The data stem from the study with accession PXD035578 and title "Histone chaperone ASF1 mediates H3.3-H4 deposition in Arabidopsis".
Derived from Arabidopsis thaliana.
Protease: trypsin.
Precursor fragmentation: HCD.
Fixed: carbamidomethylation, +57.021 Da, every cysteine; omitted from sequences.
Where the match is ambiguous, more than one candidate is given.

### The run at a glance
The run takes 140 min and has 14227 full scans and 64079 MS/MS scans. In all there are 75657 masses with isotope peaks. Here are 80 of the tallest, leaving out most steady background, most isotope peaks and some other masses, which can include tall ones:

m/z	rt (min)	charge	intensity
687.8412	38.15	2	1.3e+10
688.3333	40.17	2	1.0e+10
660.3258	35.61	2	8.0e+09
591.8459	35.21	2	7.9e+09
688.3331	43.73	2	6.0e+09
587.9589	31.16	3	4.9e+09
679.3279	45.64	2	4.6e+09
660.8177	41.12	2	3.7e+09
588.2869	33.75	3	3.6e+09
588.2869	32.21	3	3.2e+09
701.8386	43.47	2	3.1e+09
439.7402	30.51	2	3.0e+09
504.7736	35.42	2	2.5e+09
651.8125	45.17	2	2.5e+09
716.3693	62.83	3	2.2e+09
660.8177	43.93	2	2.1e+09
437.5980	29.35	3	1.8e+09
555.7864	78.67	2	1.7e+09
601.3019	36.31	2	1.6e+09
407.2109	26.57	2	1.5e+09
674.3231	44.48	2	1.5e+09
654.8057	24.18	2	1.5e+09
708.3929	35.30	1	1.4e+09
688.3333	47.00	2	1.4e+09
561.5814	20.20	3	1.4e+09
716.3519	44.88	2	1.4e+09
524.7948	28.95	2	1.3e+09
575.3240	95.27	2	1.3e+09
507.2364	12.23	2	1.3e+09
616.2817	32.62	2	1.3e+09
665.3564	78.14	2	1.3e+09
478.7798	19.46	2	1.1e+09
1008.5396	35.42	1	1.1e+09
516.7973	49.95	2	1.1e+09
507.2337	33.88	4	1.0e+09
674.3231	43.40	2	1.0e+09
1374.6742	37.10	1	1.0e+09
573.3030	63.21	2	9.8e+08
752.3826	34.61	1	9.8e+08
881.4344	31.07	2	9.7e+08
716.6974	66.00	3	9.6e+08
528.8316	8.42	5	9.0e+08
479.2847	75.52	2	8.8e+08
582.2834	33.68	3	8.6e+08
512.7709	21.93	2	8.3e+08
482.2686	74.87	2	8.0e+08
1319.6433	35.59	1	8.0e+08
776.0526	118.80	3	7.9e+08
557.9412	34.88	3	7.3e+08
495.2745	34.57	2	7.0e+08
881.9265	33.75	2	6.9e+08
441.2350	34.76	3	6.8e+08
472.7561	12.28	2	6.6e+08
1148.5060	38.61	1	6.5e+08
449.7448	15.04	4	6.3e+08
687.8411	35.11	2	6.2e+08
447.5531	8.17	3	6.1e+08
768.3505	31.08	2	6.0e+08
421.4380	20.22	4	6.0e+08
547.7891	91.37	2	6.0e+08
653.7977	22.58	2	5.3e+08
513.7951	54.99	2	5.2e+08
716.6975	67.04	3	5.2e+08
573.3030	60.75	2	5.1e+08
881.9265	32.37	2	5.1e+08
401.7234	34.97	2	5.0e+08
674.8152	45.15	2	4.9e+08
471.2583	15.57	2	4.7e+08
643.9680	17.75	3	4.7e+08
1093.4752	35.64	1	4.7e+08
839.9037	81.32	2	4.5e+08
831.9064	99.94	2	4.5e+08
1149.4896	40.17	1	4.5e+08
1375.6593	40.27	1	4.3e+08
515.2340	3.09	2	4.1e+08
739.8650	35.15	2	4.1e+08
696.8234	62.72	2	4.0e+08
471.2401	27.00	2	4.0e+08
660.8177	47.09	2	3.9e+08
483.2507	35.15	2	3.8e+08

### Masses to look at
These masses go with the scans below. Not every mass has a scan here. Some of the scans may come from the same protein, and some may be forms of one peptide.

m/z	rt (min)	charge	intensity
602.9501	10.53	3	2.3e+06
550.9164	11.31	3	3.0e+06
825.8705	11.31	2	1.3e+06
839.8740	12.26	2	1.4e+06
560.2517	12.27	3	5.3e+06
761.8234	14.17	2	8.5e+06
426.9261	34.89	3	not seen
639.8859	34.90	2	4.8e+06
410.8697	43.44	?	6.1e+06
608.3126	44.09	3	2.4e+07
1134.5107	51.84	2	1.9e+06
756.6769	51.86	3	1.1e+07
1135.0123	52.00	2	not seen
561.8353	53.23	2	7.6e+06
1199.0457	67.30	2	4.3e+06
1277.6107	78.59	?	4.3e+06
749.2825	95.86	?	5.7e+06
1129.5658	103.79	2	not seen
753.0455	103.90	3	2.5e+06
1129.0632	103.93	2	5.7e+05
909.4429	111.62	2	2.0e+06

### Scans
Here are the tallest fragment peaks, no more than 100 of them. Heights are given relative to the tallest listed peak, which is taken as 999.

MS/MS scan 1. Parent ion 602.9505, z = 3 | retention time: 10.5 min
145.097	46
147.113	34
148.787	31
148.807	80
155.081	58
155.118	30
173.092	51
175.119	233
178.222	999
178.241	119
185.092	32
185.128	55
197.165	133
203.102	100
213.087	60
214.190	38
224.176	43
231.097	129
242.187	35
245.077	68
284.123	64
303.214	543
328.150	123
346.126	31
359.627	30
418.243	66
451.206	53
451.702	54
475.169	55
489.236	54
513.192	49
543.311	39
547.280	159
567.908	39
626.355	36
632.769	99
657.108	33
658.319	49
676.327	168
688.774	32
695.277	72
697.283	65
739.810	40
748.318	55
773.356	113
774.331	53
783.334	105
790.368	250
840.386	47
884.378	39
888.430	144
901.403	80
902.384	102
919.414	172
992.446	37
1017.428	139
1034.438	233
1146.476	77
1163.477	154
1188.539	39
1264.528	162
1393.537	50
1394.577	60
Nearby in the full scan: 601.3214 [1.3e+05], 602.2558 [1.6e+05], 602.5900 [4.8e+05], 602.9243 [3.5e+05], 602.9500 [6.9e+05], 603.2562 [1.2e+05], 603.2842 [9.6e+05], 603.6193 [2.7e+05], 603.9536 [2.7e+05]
Best match: KIATETEDENEEDKR (99%)
What each peak is: int(AT-28) = 145.10, int(AT-18) = 155.08, int(AT) = 173.09, y_1 = 175.12, int(IA) = 185.13, int(TE-28) = 203.10, int(TE-18) = 213.09, a_2 = 214.19, b_2-18 = 224.18, int(TE) = 231.10, b_2 = 242.19, int(ED) = 245.08, y_2 = 303.21, int(TED) = 346.13, y_3 = 418.24, y_7-18^2+ = 451.21, y_7-17^2+ = 451.70, int(ETED) = 475.17, b_5 = 543.31, y_4 = 547.28, b_6-18 = 626.36, y_10^2+ = 632.77, y_5-18 = 658.32, y_5 = 676.33, y_11-17^2+ = 688.77, y_11^2+ = 697.28, y_13-18^2+ = 774.33, y_13^2+ = 783.33, y_6 = 790.37, b_8 = 888.43, y_7-18 = 901.40, y_7-17 = 902.38, y_7 = 919.41, y_8-17 = 1017.43, y_8 = 1034.44, y_9 = 1163.48, y_10 = 1264.53

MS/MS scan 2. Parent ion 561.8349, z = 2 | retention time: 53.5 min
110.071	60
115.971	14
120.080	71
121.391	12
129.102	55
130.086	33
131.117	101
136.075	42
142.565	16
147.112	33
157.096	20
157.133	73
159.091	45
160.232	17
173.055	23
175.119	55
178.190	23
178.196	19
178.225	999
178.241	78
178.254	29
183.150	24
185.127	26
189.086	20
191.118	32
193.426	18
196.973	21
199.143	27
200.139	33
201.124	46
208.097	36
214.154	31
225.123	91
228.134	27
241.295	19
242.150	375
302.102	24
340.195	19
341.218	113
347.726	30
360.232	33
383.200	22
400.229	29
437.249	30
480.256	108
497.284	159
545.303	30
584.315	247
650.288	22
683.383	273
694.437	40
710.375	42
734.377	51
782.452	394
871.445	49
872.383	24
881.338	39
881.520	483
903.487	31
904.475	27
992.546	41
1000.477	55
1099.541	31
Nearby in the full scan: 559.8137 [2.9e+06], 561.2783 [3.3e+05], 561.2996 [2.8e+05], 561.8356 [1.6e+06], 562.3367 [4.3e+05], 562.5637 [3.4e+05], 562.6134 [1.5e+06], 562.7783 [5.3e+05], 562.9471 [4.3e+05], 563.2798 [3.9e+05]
Best match: IQVVVSPPGAR (99%)
What each peak is: y_1 = 175.12, int(VV) = 199.14, int(QV-28) = 200.14, a_2 = 214.15, b_2-17 = 225.12, int(QV) = 228.13, b_2 = 242.15, b_3 = 341.22, y_4-17 = 383.20, y_4 = 400.23, y_5-17 = 480.26, y_5 = 497.28, y_6 = 584.32, y_7 = 683.38, y_8 = 782.45, y_9 = 881.52, y_10-17 = 992.55

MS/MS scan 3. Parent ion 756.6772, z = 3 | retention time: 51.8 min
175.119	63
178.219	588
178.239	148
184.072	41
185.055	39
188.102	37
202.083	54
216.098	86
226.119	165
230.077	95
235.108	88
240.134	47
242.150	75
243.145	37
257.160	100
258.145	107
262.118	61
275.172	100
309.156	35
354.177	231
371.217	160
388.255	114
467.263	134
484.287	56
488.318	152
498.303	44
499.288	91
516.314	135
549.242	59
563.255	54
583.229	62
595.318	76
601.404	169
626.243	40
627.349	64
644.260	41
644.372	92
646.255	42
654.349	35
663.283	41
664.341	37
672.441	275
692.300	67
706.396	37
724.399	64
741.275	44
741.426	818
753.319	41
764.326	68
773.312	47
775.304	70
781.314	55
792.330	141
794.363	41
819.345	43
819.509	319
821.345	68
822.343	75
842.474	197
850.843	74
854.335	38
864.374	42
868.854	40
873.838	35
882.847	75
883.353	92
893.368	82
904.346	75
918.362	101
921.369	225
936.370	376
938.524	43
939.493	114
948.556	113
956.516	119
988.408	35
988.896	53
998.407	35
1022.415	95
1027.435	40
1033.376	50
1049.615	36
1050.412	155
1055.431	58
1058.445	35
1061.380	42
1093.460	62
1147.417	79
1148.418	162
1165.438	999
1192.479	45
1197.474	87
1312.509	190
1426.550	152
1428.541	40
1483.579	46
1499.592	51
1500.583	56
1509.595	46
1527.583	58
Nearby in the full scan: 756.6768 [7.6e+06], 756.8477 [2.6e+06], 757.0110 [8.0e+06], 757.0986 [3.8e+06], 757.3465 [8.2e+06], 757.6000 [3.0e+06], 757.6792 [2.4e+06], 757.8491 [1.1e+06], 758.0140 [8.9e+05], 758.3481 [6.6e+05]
Best match: NDYRNEEEDFNTPQQLQK (99%)
What each peak is: int(NT-28) = 188.10, a_2 = 202.08, int(NT) = 216.10, int(PQ) = 226.12, b_2 = 230.08, int(QL) = 242.15, y_2-18 = 257.16, y_2-17 = 258.15, int(FN) = 262.12, y_2 = 275.17, int(PQQ) = 354.18, y_6^2+ = 371.22, y_3 = 388.26, int(PQQL) = 467.26, y_4-18 = 498.30, y_4-17 = 499.29, y_4 = 516.31, b_4 = 549.24, int(YRNE) = 563.26, b_9^2+ = 583.23, int(PQQLQ) = 595.32, y_5-17 = 627.35, y_5 = 644.37, b_5-17 = 646.26, b_5 = 663.28, y_6-17 = 724.40, y_6 = 741.43, b_6-17 = 775.30, b_6 = 792.33, y_13-18^2+ = 794.36, y_7 = 842.47, b_7-17 = 904.35, b_7 = 921.37, y_8-17 = 939.49, y_8 = 956.52, a_8 = 1022.42, b_8 = 1050.41, b_9-17 = 1148.42, b_9 = 1165.44, b_10 = 1312.51, b_11 = 1426.55, b_12-18 = 1509.60

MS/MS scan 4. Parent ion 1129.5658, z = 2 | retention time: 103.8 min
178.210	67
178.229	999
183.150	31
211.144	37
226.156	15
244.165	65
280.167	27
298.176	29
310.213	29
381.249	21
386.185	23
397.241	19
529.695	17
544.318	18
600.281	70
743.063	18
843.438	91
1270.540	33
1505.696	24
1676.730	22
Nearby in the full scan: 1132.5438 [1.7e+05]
Best match: ISPIVAYFSTGYDPCKVDPK via the M+1 peak (60%)
What each peak is: y_2-18 = 226.16, y_2 = 244.17, b_3-18 = 280.17, b_3 = 298.18, y_7 = 843.44, y_14 = 1676.73

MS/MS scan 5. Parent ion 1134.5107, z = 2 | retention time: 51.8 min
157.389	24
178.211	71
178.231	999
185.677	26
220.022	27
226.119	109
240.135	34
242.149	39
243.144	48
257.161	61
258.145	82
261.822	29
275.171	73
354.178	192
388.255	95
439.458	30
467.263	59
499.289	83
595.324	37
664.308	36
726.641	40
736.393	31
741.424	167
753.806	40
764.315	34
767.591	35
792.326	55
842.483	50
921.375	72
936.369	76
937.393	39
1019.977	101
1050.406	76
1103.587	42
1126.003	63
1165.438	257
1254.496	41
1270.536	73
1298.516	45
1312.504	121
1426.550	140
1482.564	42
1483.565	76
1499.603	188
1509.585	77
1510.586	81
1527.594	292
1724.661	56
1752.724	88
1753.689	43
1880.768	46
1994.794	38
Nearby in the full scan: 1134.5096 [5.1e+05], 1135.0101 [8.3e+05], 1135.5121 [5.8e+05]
Same neutral mass as scan 3, in a different charge state and at about the same time. Recurring here: that scan's b_7, b_8, b_9, b_10, b_11, y_2, y_3 and y_6.
Best match: NDYRNEEEDFNTPQQLQK (99%)
What each peak is: int(PQ) = 226.12, int(QL) = 242.15, y_2-18 = 257.16, y_2-17 = 258.15, y_2 = 275.17, int(PQQ) = 354.18, y_3 = 388.26, int(PQQL) = 467.26, y_4-17 = 499.29, y_6 = 741.42, b_6 = 792.33, b_7 = 921.38, y_16^2+ = 1019.98, b_8 = 1050.41, y_9 = 1103.59, precursor-17^2+ = 1126.00, b_9 = 1165.44, b_10 = 1312.50, b_11 = 1426.55, a_12 = 1499.60, b_12-18 = 1509.59, b_12-18 isotope = 1510.59, b_12 = 1527.59, b_14 = 1752.72, b_15 = 1880.77

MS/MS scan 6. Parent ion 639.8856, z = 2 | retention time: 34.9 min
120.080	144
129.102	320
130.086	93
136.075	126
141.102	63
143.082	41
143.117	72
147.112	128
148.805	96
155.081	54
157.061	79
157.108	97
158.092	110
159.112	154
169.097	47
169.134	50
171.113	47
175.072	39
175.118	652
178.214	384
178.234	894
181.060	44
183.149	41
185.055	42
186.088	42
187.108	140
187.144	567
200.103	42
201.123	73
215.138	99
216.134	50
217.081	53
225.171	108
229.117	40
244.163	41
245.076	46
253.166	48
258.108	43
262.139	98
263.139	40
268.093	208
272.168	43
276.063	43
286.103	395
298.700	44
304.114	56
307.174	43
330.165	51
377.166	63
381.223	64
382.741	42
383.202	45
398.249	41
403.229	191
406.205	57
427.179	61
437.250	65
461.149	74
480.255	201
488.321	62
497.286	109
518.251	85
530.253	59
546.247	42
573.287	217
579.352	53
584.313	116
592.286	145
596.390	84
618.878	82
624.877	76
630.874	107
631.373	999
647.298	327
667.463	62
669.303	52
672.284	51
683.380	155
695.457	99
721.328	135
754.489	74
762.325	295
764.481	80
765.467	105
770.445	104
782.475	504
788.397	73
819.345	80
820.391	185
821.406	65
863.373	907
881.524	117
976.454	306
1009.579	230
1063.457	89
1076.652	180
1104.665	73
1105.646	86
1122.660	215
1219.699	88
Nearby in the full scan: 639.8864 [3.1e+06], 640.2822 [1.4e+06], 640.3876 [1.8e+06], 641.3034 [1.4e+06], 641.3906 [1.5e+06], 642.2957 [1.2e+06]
Relative to scan 2, this peptide measures about 156.10 Da heavier. Shared peaks include that scan's y_1, y_5, y_6, y_7 and y_9. Moved by the same mass: that scan's b_2 to 398.25 (b_3 here).
Best match: RIQVVVSPPGAR (99%)
What each peak is: y_1-18 = 157.11, y_1-17 = 158.09, y_1 = 175.12, b_2-17 = 253.17, b_3-17 = 381.22, b_7-18^2+ = 382.74, y_4-17 = 383.20, b_3 = 398.25, y_5-17 = 480.26, y_5 = 497.29, b_5-17 = 579.35, y_6 = 584.31, b_5 = 596.39, precursor-18^2+ = 630.87, precursor-17^2+ = 631.37, a_6 = 667.46, y_7 = 683.38, b_6 = 695.46, a_7 = 754.49, b_7-18 = 764.48, b_7-17 = 765.47, b_7 = 782.48, y_9 = 881.52, y_10 = 1009.58, a_11 = 1076.65, b_11 = 1104.67, y_11-17 = 1105.65, y_11 = 1122.66
Likely interfering peptide: DSTITDEDIDR, 2+, precursor 640.28. Ions: b_3 = 304.11, y_3 = 403.23, y_5 = 647.30, y_6 = 762.33, y_7 = 863.37, y_8 = 976.45

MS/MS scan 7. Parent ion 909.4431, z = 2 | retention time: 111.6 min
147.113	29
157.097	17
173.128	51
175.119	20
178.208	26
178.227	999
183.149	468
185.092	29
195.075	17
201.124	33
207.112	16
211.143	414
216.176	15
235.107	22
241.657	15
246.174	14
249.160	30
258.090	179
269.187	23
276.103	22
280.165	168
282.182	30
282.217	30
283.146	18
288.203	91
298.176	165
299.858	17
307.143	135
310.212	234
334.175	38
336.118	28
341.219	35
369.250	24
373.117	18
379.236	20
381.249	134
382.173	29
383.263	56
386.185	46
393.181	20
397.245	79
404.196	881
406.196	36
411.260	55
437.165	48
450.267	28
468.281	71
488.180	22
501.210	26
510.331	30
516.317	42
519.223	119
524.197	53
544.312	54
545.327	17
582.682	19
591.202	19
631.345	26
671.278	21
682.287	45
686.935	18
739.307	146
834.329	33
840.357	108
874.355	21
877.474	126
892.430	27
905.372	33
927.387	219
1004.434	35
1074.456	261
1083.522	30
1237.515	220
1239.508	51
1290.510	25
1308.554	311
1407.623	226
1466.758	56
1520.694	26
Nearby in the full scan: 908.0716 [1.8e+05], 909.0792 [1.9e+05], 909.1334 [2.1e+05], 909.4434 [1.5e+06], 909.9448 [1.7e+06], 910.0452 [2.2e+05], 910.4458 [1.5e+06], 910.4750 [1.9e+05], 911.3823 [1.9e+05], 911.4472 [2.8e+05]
Best match: ISPIVAYFSTGYDPCK (99%)
What each peak is: y_1 = 147.11, int(SP-28) = 157.10, a_2 = 173.13, int(PI-28) = 183.15, int(SP) = 185.09, b_2 = 201.12, int(AY-28) = 207.11, int(PI) = 211.14, int(AY) = 235.11, int(PC) = 258.09, b_3-18 = 280.17, b_3 = 298.18, y_2 = 307.14, int(PIV) = 310.21, int(VAY) = 334.18, int(GYD) = 336.12, int(DPC) = 373.12, int(PIVA) = 381.25, int(AYF) = 382.17, a_4 = 383.26, y_3-18 = 386.19, int(SPIV) = 397.25, y_3 = 404.20, b_4 = 411.26, int(TGYD) = 437.17, y_4-18 = 501.21, b_5 = 510.33, y_4 = 519.22, int(PIVAY) = 544.31, y_5 = 682.29, y_6 = 739.31, y_7 = 840.36, y_8 = 927.39, y_9 = 1074.46, y_10 = 1237.52, y_11 = 1308.55, y_12 = 1407.62

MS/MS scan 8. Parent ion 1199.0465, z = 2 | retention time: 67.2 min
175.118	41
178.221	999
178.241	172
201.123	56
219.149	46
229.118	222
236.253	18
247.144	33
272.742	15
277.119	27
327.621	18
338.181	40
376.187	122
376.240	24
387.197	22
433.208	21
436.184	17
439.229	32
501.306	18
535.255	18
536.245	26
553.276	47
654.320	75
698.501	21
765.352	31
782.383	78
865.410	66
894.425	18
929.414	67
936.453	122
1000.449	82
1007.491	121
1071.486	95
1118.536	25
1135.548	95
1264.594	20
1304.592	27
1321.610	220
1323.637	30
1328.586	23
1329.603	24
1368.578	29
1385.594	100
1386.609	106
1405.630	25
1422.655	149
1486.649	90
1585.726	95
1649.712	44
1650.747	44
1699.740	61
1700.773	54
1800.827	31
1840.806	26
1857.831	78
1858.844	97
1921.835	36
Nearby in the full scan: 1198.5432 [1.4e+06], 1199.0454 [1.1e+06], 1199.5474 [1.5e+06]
Best match: VEFVGTNYTGEQAAM(ox)QTNTYR via the M+1 peak (99%)
What each peak is: y_1 = 175.12, a_2 = 201.12, b_2 = 229.12, y_2 = 338.18, b_3 = 376.19, int(EFVG) = 433.21, int(GTNY) = 436.18, y_3 = 439.23, y_4-18 = 535.26, y_4-17 = 536.25, y_4 = 553.28, y_5 = 654.32, y_6-17 = 765.35, y_6 = 782.38, y_7-64 = 865.41, y_7 = 929.41, y_8-64 = 936.45, y_8 = 1000.45, y_9-64 = 1007.49, y_9 = 1071.49, y_10-64 = 1135.55, y_11-64 = 1264.59, y_12-64 = 1321.61, y_11 = 1328.59, y_12-17 = 1368.58, y_12 = 1385.59, y_12 isotope = 1386.61, y_13-64 = 1422.66, y_13 = 1486.65, y_14-64 = 1585.73, y_14 = 1649.71, y_17-64 = 1857.83, y_17-64 isotope = 1858.84, y_17 = 1921.84

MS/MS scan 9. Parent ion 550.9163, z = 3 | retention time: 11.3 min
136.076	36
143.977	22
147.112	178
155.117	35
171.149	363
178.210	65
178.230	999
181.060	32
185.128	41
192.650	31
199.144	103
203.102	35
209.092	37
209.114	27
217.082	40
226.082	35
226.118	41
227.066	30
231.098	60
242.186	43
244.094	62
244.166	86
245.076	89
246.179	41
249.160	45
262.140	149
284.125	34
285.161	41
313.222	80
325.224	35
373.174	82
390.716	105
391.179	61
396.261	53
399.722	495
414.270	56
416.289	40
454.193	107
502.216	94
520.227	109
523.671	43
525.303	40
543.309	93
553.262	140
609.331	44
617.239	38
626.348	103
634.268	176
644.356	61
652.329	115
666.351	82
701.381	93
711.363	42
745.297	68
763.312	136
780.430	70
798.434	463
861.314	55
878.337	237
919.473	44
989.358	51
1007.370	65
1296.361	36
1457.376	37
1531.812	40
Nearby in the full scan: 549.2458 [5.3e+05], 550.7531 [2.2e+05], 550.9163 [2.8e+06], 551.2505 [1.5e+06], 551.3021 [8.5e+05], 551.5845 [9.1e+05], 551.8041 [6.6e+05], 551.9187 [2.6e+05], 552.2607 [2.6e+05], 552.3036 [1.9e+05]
Relative to scan 1, the neutral mass is about 156.10 Da lighter. The peaks in common include scan 1's b_2 and b_5. Moved by the same mass: scan 1's y_2 to 147.11 (y_1 here), y_3 to 262.14 (y_2 here), y_4 to 391.18 (y_3 here), y_5 to 520.23 (y_4 here), y_6 to 634.27 (y_5 here).
Best match: KIATETEDENEEDK (99%)
What each peak is: y_1 = 147.11, b_2 = 242.19, y_2 = 262.14, b_3 = 313.22, y_3-18 = 373.17, y_3 = 391.18, b_4-18 = 396.26, b_4 = 414.27, y_4-18 = 502.22, y_4 = 520.23, b_5-18 = 525.30, b_5 = 543.31, y_5-17 = 617.24, b_6-18 = 626.35, y_5 = 634.27, b_6 = 644.36, y_6-18 = 745.30, y_6 = 763.31, y_7-17 = 861.31, y_7 = 878.34, y_8-18 = 989.36, y_8 = 1007.37

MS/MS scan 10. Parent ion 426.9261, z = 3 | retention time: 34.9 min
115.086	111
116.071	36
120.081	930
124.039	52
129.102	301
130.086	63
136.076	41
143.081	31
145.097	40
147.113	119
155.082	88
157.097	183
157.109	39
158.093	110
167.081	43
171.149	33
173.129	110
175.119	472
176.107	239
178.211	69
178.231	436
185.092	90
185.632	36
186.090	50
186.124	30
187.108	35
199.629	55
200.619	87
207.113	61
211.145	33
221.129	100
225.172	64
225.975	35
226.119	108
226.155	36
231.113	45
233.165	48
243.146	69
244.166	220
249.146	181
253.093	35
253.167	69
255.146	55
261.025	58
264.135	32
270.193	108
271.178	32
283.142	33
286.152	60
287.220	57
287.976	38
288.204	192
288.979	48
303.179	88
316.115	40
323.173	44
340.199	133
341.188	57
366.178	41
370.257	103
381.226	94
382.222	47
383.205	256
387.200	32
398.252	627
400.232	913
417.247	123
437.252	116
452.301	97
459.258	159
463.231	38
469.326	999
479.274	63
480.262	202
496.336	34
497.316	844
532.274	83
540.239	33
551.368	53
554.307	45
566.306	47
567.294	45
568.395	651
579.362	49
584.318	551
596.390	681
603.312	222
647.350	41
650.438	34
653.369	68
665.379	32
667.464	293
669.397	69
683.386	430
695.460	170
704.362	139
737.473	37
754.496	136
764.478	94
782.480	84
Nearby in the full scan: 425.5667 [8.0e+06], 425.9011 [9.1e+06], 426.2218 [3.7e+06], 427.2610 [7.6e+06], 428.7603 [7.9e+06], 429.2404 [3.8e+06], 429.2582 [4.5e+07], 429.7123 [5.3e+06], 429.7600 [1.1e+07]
The same neutral mass as scan 6, in a different charge state and at about the same time. The peaks in common include scan 6's b_3, b_5, b_6, y_1, y_6 and y_7.
Best match: RIQVVVSPPGAR (99%)
What each peak is: int(PG) = 155.08, int(SP-28) = 157.10, y_1-18 = 157.11, y_1-17 = 158.09, int(SP-18) = 167.08, y_1 = 175.12, int(SP) = 185.09, int(VS) = 187.11, b_3^2+ = 199.63, y_4^2+ = 200.62, int(PGA) = 226.12, y_5^2+ = 249.15, b_2-17 = 253.17, b_2 = 270.19, y_3-17 = 286.15, y_3 = 303.18, int(PPGA) = 323.17, a_3 = 370.26, b_3-17 = 381.23, y_4-18 = 382.22, y_4-17 = 383.21, b_3 = 398.25, y_4 = 400.23, a_4 = 469.33, y_5-17 = 480.26, b_4 = 497.32, y_6-18 = 566.31, y_6-17 = 567.29, a_5 = 568.40, b_5-17 = 579.36, y_6 = 584.32, b_5 = 596.39, y_7-18 = 665.38, a_6 = 667.46, y_7 = 683.39, b_6 = 695.46, b_7-18 = 764.48

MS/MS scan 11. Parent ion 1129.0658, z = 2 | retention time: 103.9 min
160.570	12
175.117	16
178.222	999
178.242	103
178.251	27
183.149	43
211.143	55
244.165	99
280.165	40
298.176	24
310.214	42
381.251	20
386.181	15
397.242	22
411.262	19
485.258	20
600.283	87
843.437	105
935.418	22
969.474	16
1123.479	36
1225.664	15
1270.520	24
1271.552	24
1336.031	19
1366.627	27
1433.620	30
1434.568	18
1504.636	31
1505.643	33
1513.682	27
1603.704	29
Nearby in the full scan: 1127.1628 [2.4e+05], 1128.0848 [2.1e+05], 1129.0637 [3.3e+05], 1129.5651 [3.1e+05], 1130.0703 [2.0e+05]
Compared with scan 7, this peptide measures about 439.25 Da heavier. Shared peaks include scan 7's b_3 and b_4. Moved by the same mass: that scan's y_3 to 843.44 (y_7 here), y_8 to 1366.63 (y_12 here).
Best match: ISPIVAYFSTGYDPCKVDPK (90%)
What each peak is: y_2 = 244.17, b_3-18 = 280.17, b_3 = 298.18, b_4 = 411.26, y_7 = 843.44, y_12 = 1366.63

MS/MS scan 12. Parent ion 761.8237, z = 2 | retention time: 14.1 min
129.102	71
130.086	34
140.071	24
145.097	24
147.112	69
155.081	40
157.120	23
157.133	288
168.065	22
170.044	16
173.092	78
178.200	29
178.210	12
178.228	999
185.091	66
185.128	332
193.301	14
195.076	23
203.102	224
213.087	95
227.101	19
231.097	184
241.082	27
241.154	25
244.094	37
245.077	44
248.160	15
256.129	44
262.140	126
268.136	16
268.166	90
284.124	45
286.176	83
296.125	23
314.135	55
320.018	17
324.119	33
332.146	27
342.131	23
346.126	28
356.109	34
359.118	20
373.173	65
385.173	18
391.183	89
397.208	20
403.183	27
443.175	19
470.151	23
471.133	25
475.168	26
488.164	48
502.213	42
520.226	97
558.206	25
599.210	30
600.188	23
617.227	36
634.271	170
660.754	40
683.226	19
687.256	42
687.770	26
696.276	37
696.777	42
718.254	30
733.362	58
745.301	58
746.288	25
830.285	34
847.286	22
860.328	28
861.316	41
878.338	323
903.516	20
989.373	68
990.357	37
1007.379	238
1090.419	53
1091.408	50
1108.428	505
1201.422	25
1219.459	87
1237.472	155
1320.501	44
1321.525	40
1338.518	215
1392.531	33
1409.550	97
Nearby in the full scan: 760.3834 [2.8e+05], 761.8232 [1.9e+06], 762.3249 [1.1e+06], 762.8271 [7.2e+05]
Compared with scan 9, the neutral mass is about 128.09 Da lighter. Shared peaks include scan 9's y_1, y_2, y_3, y_4, y_5, y_7 and y_8. Shifted by that mass: that scan's b_3 to 185.13 (b_2 here), b_4 to 286.18 (b_3 here).
Best match: IATETEDENEEDK (99%)
What each peak is: y_1-18 = 129.10, y_1-17 = 130.09, int(AT-28) = 145.10, y_1 = 147.11, int(AT-18) = 155.08, a_2 = 157.13, int(AT) = 173.09, b_2 = 185.13, int(TE-28) = 203.10, int(TE-18) = 213.09, int(TE) = 231.10, int(EN) = 244.09, int(ED) = 245.08, y_2 = 262.14, b_3-18 = 268.17, b_3 = 286.18, int(TET-18) = 314.14, int(TET) = 332.15, int(TED) = 346.13, int(DEN) = 359.12, y_3-18 = 373.17, y_3 = 391.18, b_4-18 = 397.21, int(ATET) = 403.18, int(ETED) = 475.17, int(EDEN) = 488.16, y_4-18 = 502.21, y_4 = 520.23, y_5 = 634.27, y_11-18^2+ = 660.75, y_12-18^2+ = 696.28, y_12-18^2+ isotope = 696.78, y_6-18 = 745.30, y_6-17 = 746.29, y_7-18 = 860.33, y_7-17 = 861.32, y_7 = 878.34, y_8-18 = 989.37, y_8-17 = 990.36, y_8 = 1007.38, y_9-18 = 1090.42, y_9-17 = 1091.41, y_9 = 1108.43, y_10-18 = 1219.46, y_10 = 1237.47, y_11-18 = 1320.50, y_11 = 1338.52, y_12-17 = 1392.53, y_12 = 1409.55

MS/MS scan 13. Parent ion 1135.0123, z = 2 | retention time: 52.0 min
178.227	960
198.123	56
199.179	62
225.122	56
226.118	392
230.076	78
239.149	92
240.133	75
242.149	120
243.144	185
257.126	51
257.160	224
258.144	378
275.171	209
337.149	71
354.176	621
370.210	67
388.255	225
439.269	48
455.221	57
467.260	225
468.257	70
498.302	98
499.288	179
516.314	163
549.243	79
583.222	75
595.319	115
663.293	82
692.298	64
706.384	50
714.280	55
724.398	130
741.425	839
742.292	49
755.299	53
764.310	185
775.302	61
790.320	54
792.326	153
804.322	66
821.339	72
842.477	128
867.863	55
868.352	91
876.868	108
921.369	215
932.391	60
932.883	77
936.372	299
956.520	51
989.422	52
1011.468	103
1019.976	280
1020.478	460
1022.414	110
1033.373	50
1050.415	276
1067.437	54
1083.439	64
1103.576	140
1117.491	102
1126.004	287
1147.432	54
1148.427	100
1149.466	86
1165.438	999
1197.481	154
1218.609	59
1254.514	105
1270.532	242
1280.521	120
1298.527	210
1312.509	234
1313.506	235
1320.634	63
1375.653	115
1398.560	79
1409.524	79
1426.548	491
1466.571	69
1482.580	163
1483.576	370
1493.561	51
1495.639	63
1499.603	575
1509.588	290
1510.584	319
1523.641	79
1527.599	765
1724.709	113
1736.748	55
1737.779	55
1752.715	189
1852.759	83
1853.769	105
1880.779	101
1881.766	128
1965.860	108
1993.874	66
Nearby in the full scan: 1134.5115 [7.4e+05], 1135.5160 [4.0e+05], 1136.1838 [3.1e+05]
Best match: NDYRNEEEDFNTPQQLQK via the M+1 peak (99%)
What each peak is: int(PQ-28) = 198.12, int(PQ) = 226.12, b_2 = 230.08, int(QL) = 242.15, int(QQ) = 257.13, y_2-18 = 257.16, y_2-17 = 258.14, y_2 = 275.17, int(PQQ) = 354.18, int(QQL) = 370.21, y_3 = 388.26, int(PQQL) = 467.26, y_4-18 = 498.30, y_4-17 = 499.29, y_4 = 516.31, b_4 = 549.24, b_9^2+ = 583.22, int(PQQLQ) = 595.32, b_5 = 663.29, y_6-17 = 724.40, y_6 = 741.43, b_12-18^2+ = 755.30, b_12^2+ = 764.31, b_6-17 = 775.30, b_6 = 792.33, b_13-17^2+ = 804.32, y_7 = 842.48, b_14-18^2+ = 867.86, b_14-17^2+ = 868.35, b_14^2+ = 876.87, b_7 = 921.37, y_8 = 956.52, y_16-17^2+ = 1011.47, y_16^2+ = 1019.98, y_16^2+ isotope = 1020.48, a_8 = 1022.41, b_8-17 = 1033.37, b_8 = 1050.42, y_9 = 1103.58, precursor-17^2+ = 1126.00, b_9-18 = 1147.43, b_9-17 = 1148.43, b_9 = 1165.44, y_10 = 1218.61, b_10 = 1312.51, b_10 isotope = 1313.51, a_11 = 1398.56, b_11-17 = 1409.52, b_11 = 1426.55, a_12 = 1499.60, b_12-18 = 1509.59, b_12-17 = 1510.58, b_12 = 1527.60, a_14 = 1724.71, b_14 = 1752.72, b_15 = 1880.78, a_16 = 1965.86, b_16 = 1993.87

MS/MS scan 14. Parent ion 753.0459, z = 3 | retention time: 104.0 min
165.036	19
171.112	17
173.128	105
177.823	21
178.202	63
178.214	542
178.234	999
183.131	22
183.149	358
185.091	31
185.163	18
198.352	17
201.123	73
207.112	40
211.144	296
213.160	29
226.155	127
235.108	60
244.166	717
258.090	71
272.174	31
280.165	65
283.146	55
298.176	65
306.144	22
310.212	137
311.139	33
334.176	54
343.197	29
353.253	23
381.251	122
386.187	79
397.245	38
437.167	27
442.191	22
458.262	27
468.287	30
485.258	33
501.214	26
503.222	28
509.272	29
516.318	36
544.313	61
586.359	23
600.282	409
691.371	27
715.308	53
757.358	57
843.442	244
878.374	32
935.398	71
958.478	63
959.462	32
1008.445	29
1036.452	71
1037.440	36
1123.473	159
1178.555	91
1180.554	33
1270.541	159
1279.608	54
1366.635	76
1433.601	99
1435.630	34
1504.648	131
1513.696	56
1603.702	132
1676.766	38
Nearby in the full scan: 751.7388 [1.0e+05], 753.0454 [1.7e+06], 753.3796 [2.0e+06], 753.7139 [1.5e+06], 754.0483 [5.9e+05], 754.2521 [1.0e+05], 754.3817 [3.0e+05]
Same neutral mass as scan 11, at another charge and at about the same time. Recurring here: that scan's b_3, y_2, y_7 and y_12.
Best match: ISPIVAYFSTGYDPCKVDPK (99%)
What each peak is: a_2 = 173.13, b_2 = 201.12, y_2-18 = 226.16, y_2 = 244.17, b_3-18 = 280.17, b_3 = 298.18, int(PIV) = 310.21, int(VAY) = 334.18, int(KVD) = 343.20, int(PIVA) = 381.25, int(PCK) = 386.19, int(SPIV) = 397.25, int(TGYD) = 437.17, y_4 = 458.26, int(PCKV) = 485.26, int(DPCK) = 501.21, int(PIVAY) = 544.31, y_5 = 586.36, int(PCKVD) = 600.28, y_13^2+ = 757.36, y_7 = 843.44, y_8 = 958.48, y_10 = 1178.56, y_11 = 1279.61, y_12 = 1366.64, y_13 = 1513.70, y_14 = 1676.77

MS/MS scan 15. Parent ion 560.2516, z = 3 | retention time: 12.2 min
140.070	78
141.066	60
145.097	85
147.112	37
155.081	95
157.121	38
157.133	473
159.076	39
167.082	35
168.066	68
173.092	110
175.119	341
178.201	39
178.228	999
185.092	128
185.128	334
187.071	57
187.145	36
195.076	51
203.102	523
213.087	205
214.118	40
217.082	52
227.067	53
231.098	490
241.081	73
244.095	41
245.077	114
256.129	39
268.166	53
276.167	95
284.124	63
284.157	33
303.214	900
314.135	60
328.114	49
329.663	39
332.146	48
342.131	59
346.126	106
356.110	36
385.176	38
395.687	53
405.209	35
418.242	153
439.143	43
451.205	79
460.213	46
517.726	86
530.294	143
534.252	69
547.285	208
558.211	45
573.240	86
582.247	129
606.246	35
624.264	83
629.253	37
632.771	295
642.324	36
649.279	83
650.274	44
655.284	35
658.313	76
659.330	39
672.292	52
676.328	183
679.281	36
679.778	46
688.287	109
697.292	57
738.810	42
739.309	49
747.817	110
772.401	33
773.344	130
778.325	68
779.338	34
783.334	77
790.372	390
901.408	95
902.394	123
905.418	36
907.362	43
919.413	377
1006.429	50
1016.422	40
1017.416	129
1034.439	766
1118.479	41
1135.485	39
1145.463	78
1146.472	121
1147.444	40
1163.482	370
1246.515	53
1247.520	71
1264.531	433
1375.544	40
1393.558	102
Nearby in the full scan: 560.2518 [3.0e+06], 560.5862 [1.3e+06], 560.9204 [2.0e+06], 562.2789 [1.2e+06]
Compared with scan 1, the neutral mass is about 128.10 Da lighter. The peaks in common include scan 1's y_6, y_7, y_8, y_9, y_10, y_10^2+, y_11^2+ and y_13^2+.
Best match: IATETEDENEEDKR (99%)
What each peak is: int(AT-28) = 145.10, int(AT-18) = 155.08, a_2 = 157.13, int(AT) = 173.09, y_1 = 175.12, b_2 = 185.13, int(TE-28) = 203.10, int(TE-18) = 213.09, int(ED-28) = 217.08, int(ED-18) = 227.07, int(TE) = 231.10, int(EN) = 244.10, int(ED) = 245.08, b_3-18 = 268.17, y_2 = 303.21, int(TET-18) = 314.14, int(TED-18) = 328.11, y_5-18^2+ = 329.66, int(TET) = 332.15, int(TED) = 346.13, y_6^2+ = 395.69, y_3 = 418.24, y_7-18^2+ = 451.21, y_7^2+ = 460.21, y_8^2+ = 517.73, y_4 = 547.29, y_9-18^2+ = 573.24, y_9^2+ = 582.25, y_10^2+ = 632.77, y_5-18 = 658.31, y_5 = 676.33, y_11-18^2+ = 688.29, y_11^2+ = 697.29, y_12-18^2+ = 738.81, y_12-17^2+ = 739.31, y_12^2+ = 747.82, y_6-17 = 773.34, y_13^2+ = 783.33, y_6 = 790.37, y_7-18 = 901.41, y_7-17 = 902.39, y_7 = 919.41, y_8-18 = 1016.42, y_8-17 = 1017.42, y_8 = 1034.44, y_9-18 = 1145.46, y_9 = 1163.48, y_10-18 = 1246.52, y_10-18 isotope = 1247.52, y_10 = 1264.53

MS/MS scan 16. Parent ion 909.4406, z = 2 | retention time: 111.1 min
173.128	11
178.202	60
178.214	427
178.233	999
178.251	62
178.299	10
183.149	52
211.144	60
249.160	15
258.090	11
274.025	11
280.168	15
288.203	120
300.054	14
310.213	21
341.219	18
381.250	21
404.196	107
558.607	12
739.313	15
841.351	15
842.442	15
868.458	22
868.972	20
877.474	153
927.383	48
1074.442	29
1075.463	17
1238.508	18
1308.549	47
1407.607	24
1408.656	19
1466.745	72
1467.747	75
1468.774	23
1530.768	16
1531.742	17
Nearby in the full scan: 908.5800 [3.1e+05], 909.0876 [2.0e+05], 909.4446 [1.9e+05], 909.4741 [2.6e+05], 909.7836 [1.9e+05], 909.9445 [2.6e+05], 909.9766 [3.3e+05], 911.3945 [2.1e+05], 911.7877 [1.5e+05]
Same precursor as scan 7 and at about the same time. The peaks in common include that scan's y_3, y_6, y_8, y_9, y_11 and y_12.
Best match: ISPIVAYFSTGYDPCK (90%)
What each peak is: a_2 = 173.13, b_3-18 = 280.17, y_3 = 404.20, y_6 = 739.31, y_8 = 927.38, y_9 = 1074.44, y_11 = 1308.55, y_12 = 1407.61

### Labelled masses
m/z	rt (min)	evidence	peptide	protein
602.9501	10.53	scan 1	KIATETEDENEEDKR	hypothetical protein (A0A7G2EPU5)
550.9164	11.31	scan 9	KIATETEDENEEDK	hypothetical protein (A0A7G2EPU5)
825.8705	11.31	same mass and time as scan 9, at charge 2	KIATETEDENEEDK	hypothetical protein (A0A7G2EPU5)
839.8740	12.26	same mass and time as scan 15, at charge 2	IATETEDENEEDKR	hypothetical protein (A0A7G2EPU5)
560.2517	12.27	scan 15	IATETEDENEEDKR	hypothetical protein (A0A7G2EPU5)
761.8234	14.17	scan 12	IATETEDENEEDK	hypothetical protein (A0A7G2EPU5)
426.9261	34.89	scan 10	RIQVVVSPPGAR	hypothetical protein (A0A7G2EPU5)
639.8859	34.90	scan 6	RIQVVVSPPGAR	hypothetical protein (A0A7G2EPU5)
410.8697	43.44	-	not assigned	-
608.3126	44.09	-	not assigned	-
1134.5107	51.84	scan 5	NDYRNEEEDFNTPQQLQK	hypothetical protein (A0A7G2EPU5)
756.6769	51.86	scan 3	NDYRNEEEDFNTPQQLQK	hypothetical protein (A0A7G2EPU5)
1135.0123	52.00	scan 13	NDYRNEEEDFNTPQQLQK via the M+1 peak	hypothetical protein (A0A7G2EPU5)
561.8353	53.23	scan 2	IQVVVSPPGAR	hypothetical protein (A0A7G2EPU5)
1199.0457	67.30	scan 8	VEFVGTNYTGEQAAM(ox)QTNTYR via the M+1 peak	hypothetical protein (A0A7G2EPU5)
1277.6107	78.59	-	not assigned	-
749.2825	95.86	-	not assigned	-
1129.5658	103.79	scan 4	ISPIVAYFSTGYDPCKVDPK via the M+1 peak (uncertain)	hypothetical protein (A0A7G2EPU5), if the peptide is right
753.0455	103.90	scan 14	ISPIVAYFSTGYDPCKVDPK	hypothetical protein (A0A7G2EPU5)
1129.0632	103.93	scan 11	ISPIVAYFSTGYDPCKVDPK	hypothetical protein (A0A7G2EPU5)
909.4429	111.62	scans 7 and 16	ISPIVAYFSTGYDPCK	hypothetical protein (A0A7G2EPU5)

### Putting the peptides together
- Scans 1, 2, 3, 5, 6, 7, 8, 9, 10, 11, 12, 13, 14, 15 and 16: 10 peptides of hypothetical protein (At3g13940, A0A7G2EPU5). These scans cover residues 7-24, 31-45, 60-79 and 102-134 of its 442 residues. Scan 4 may belong here too.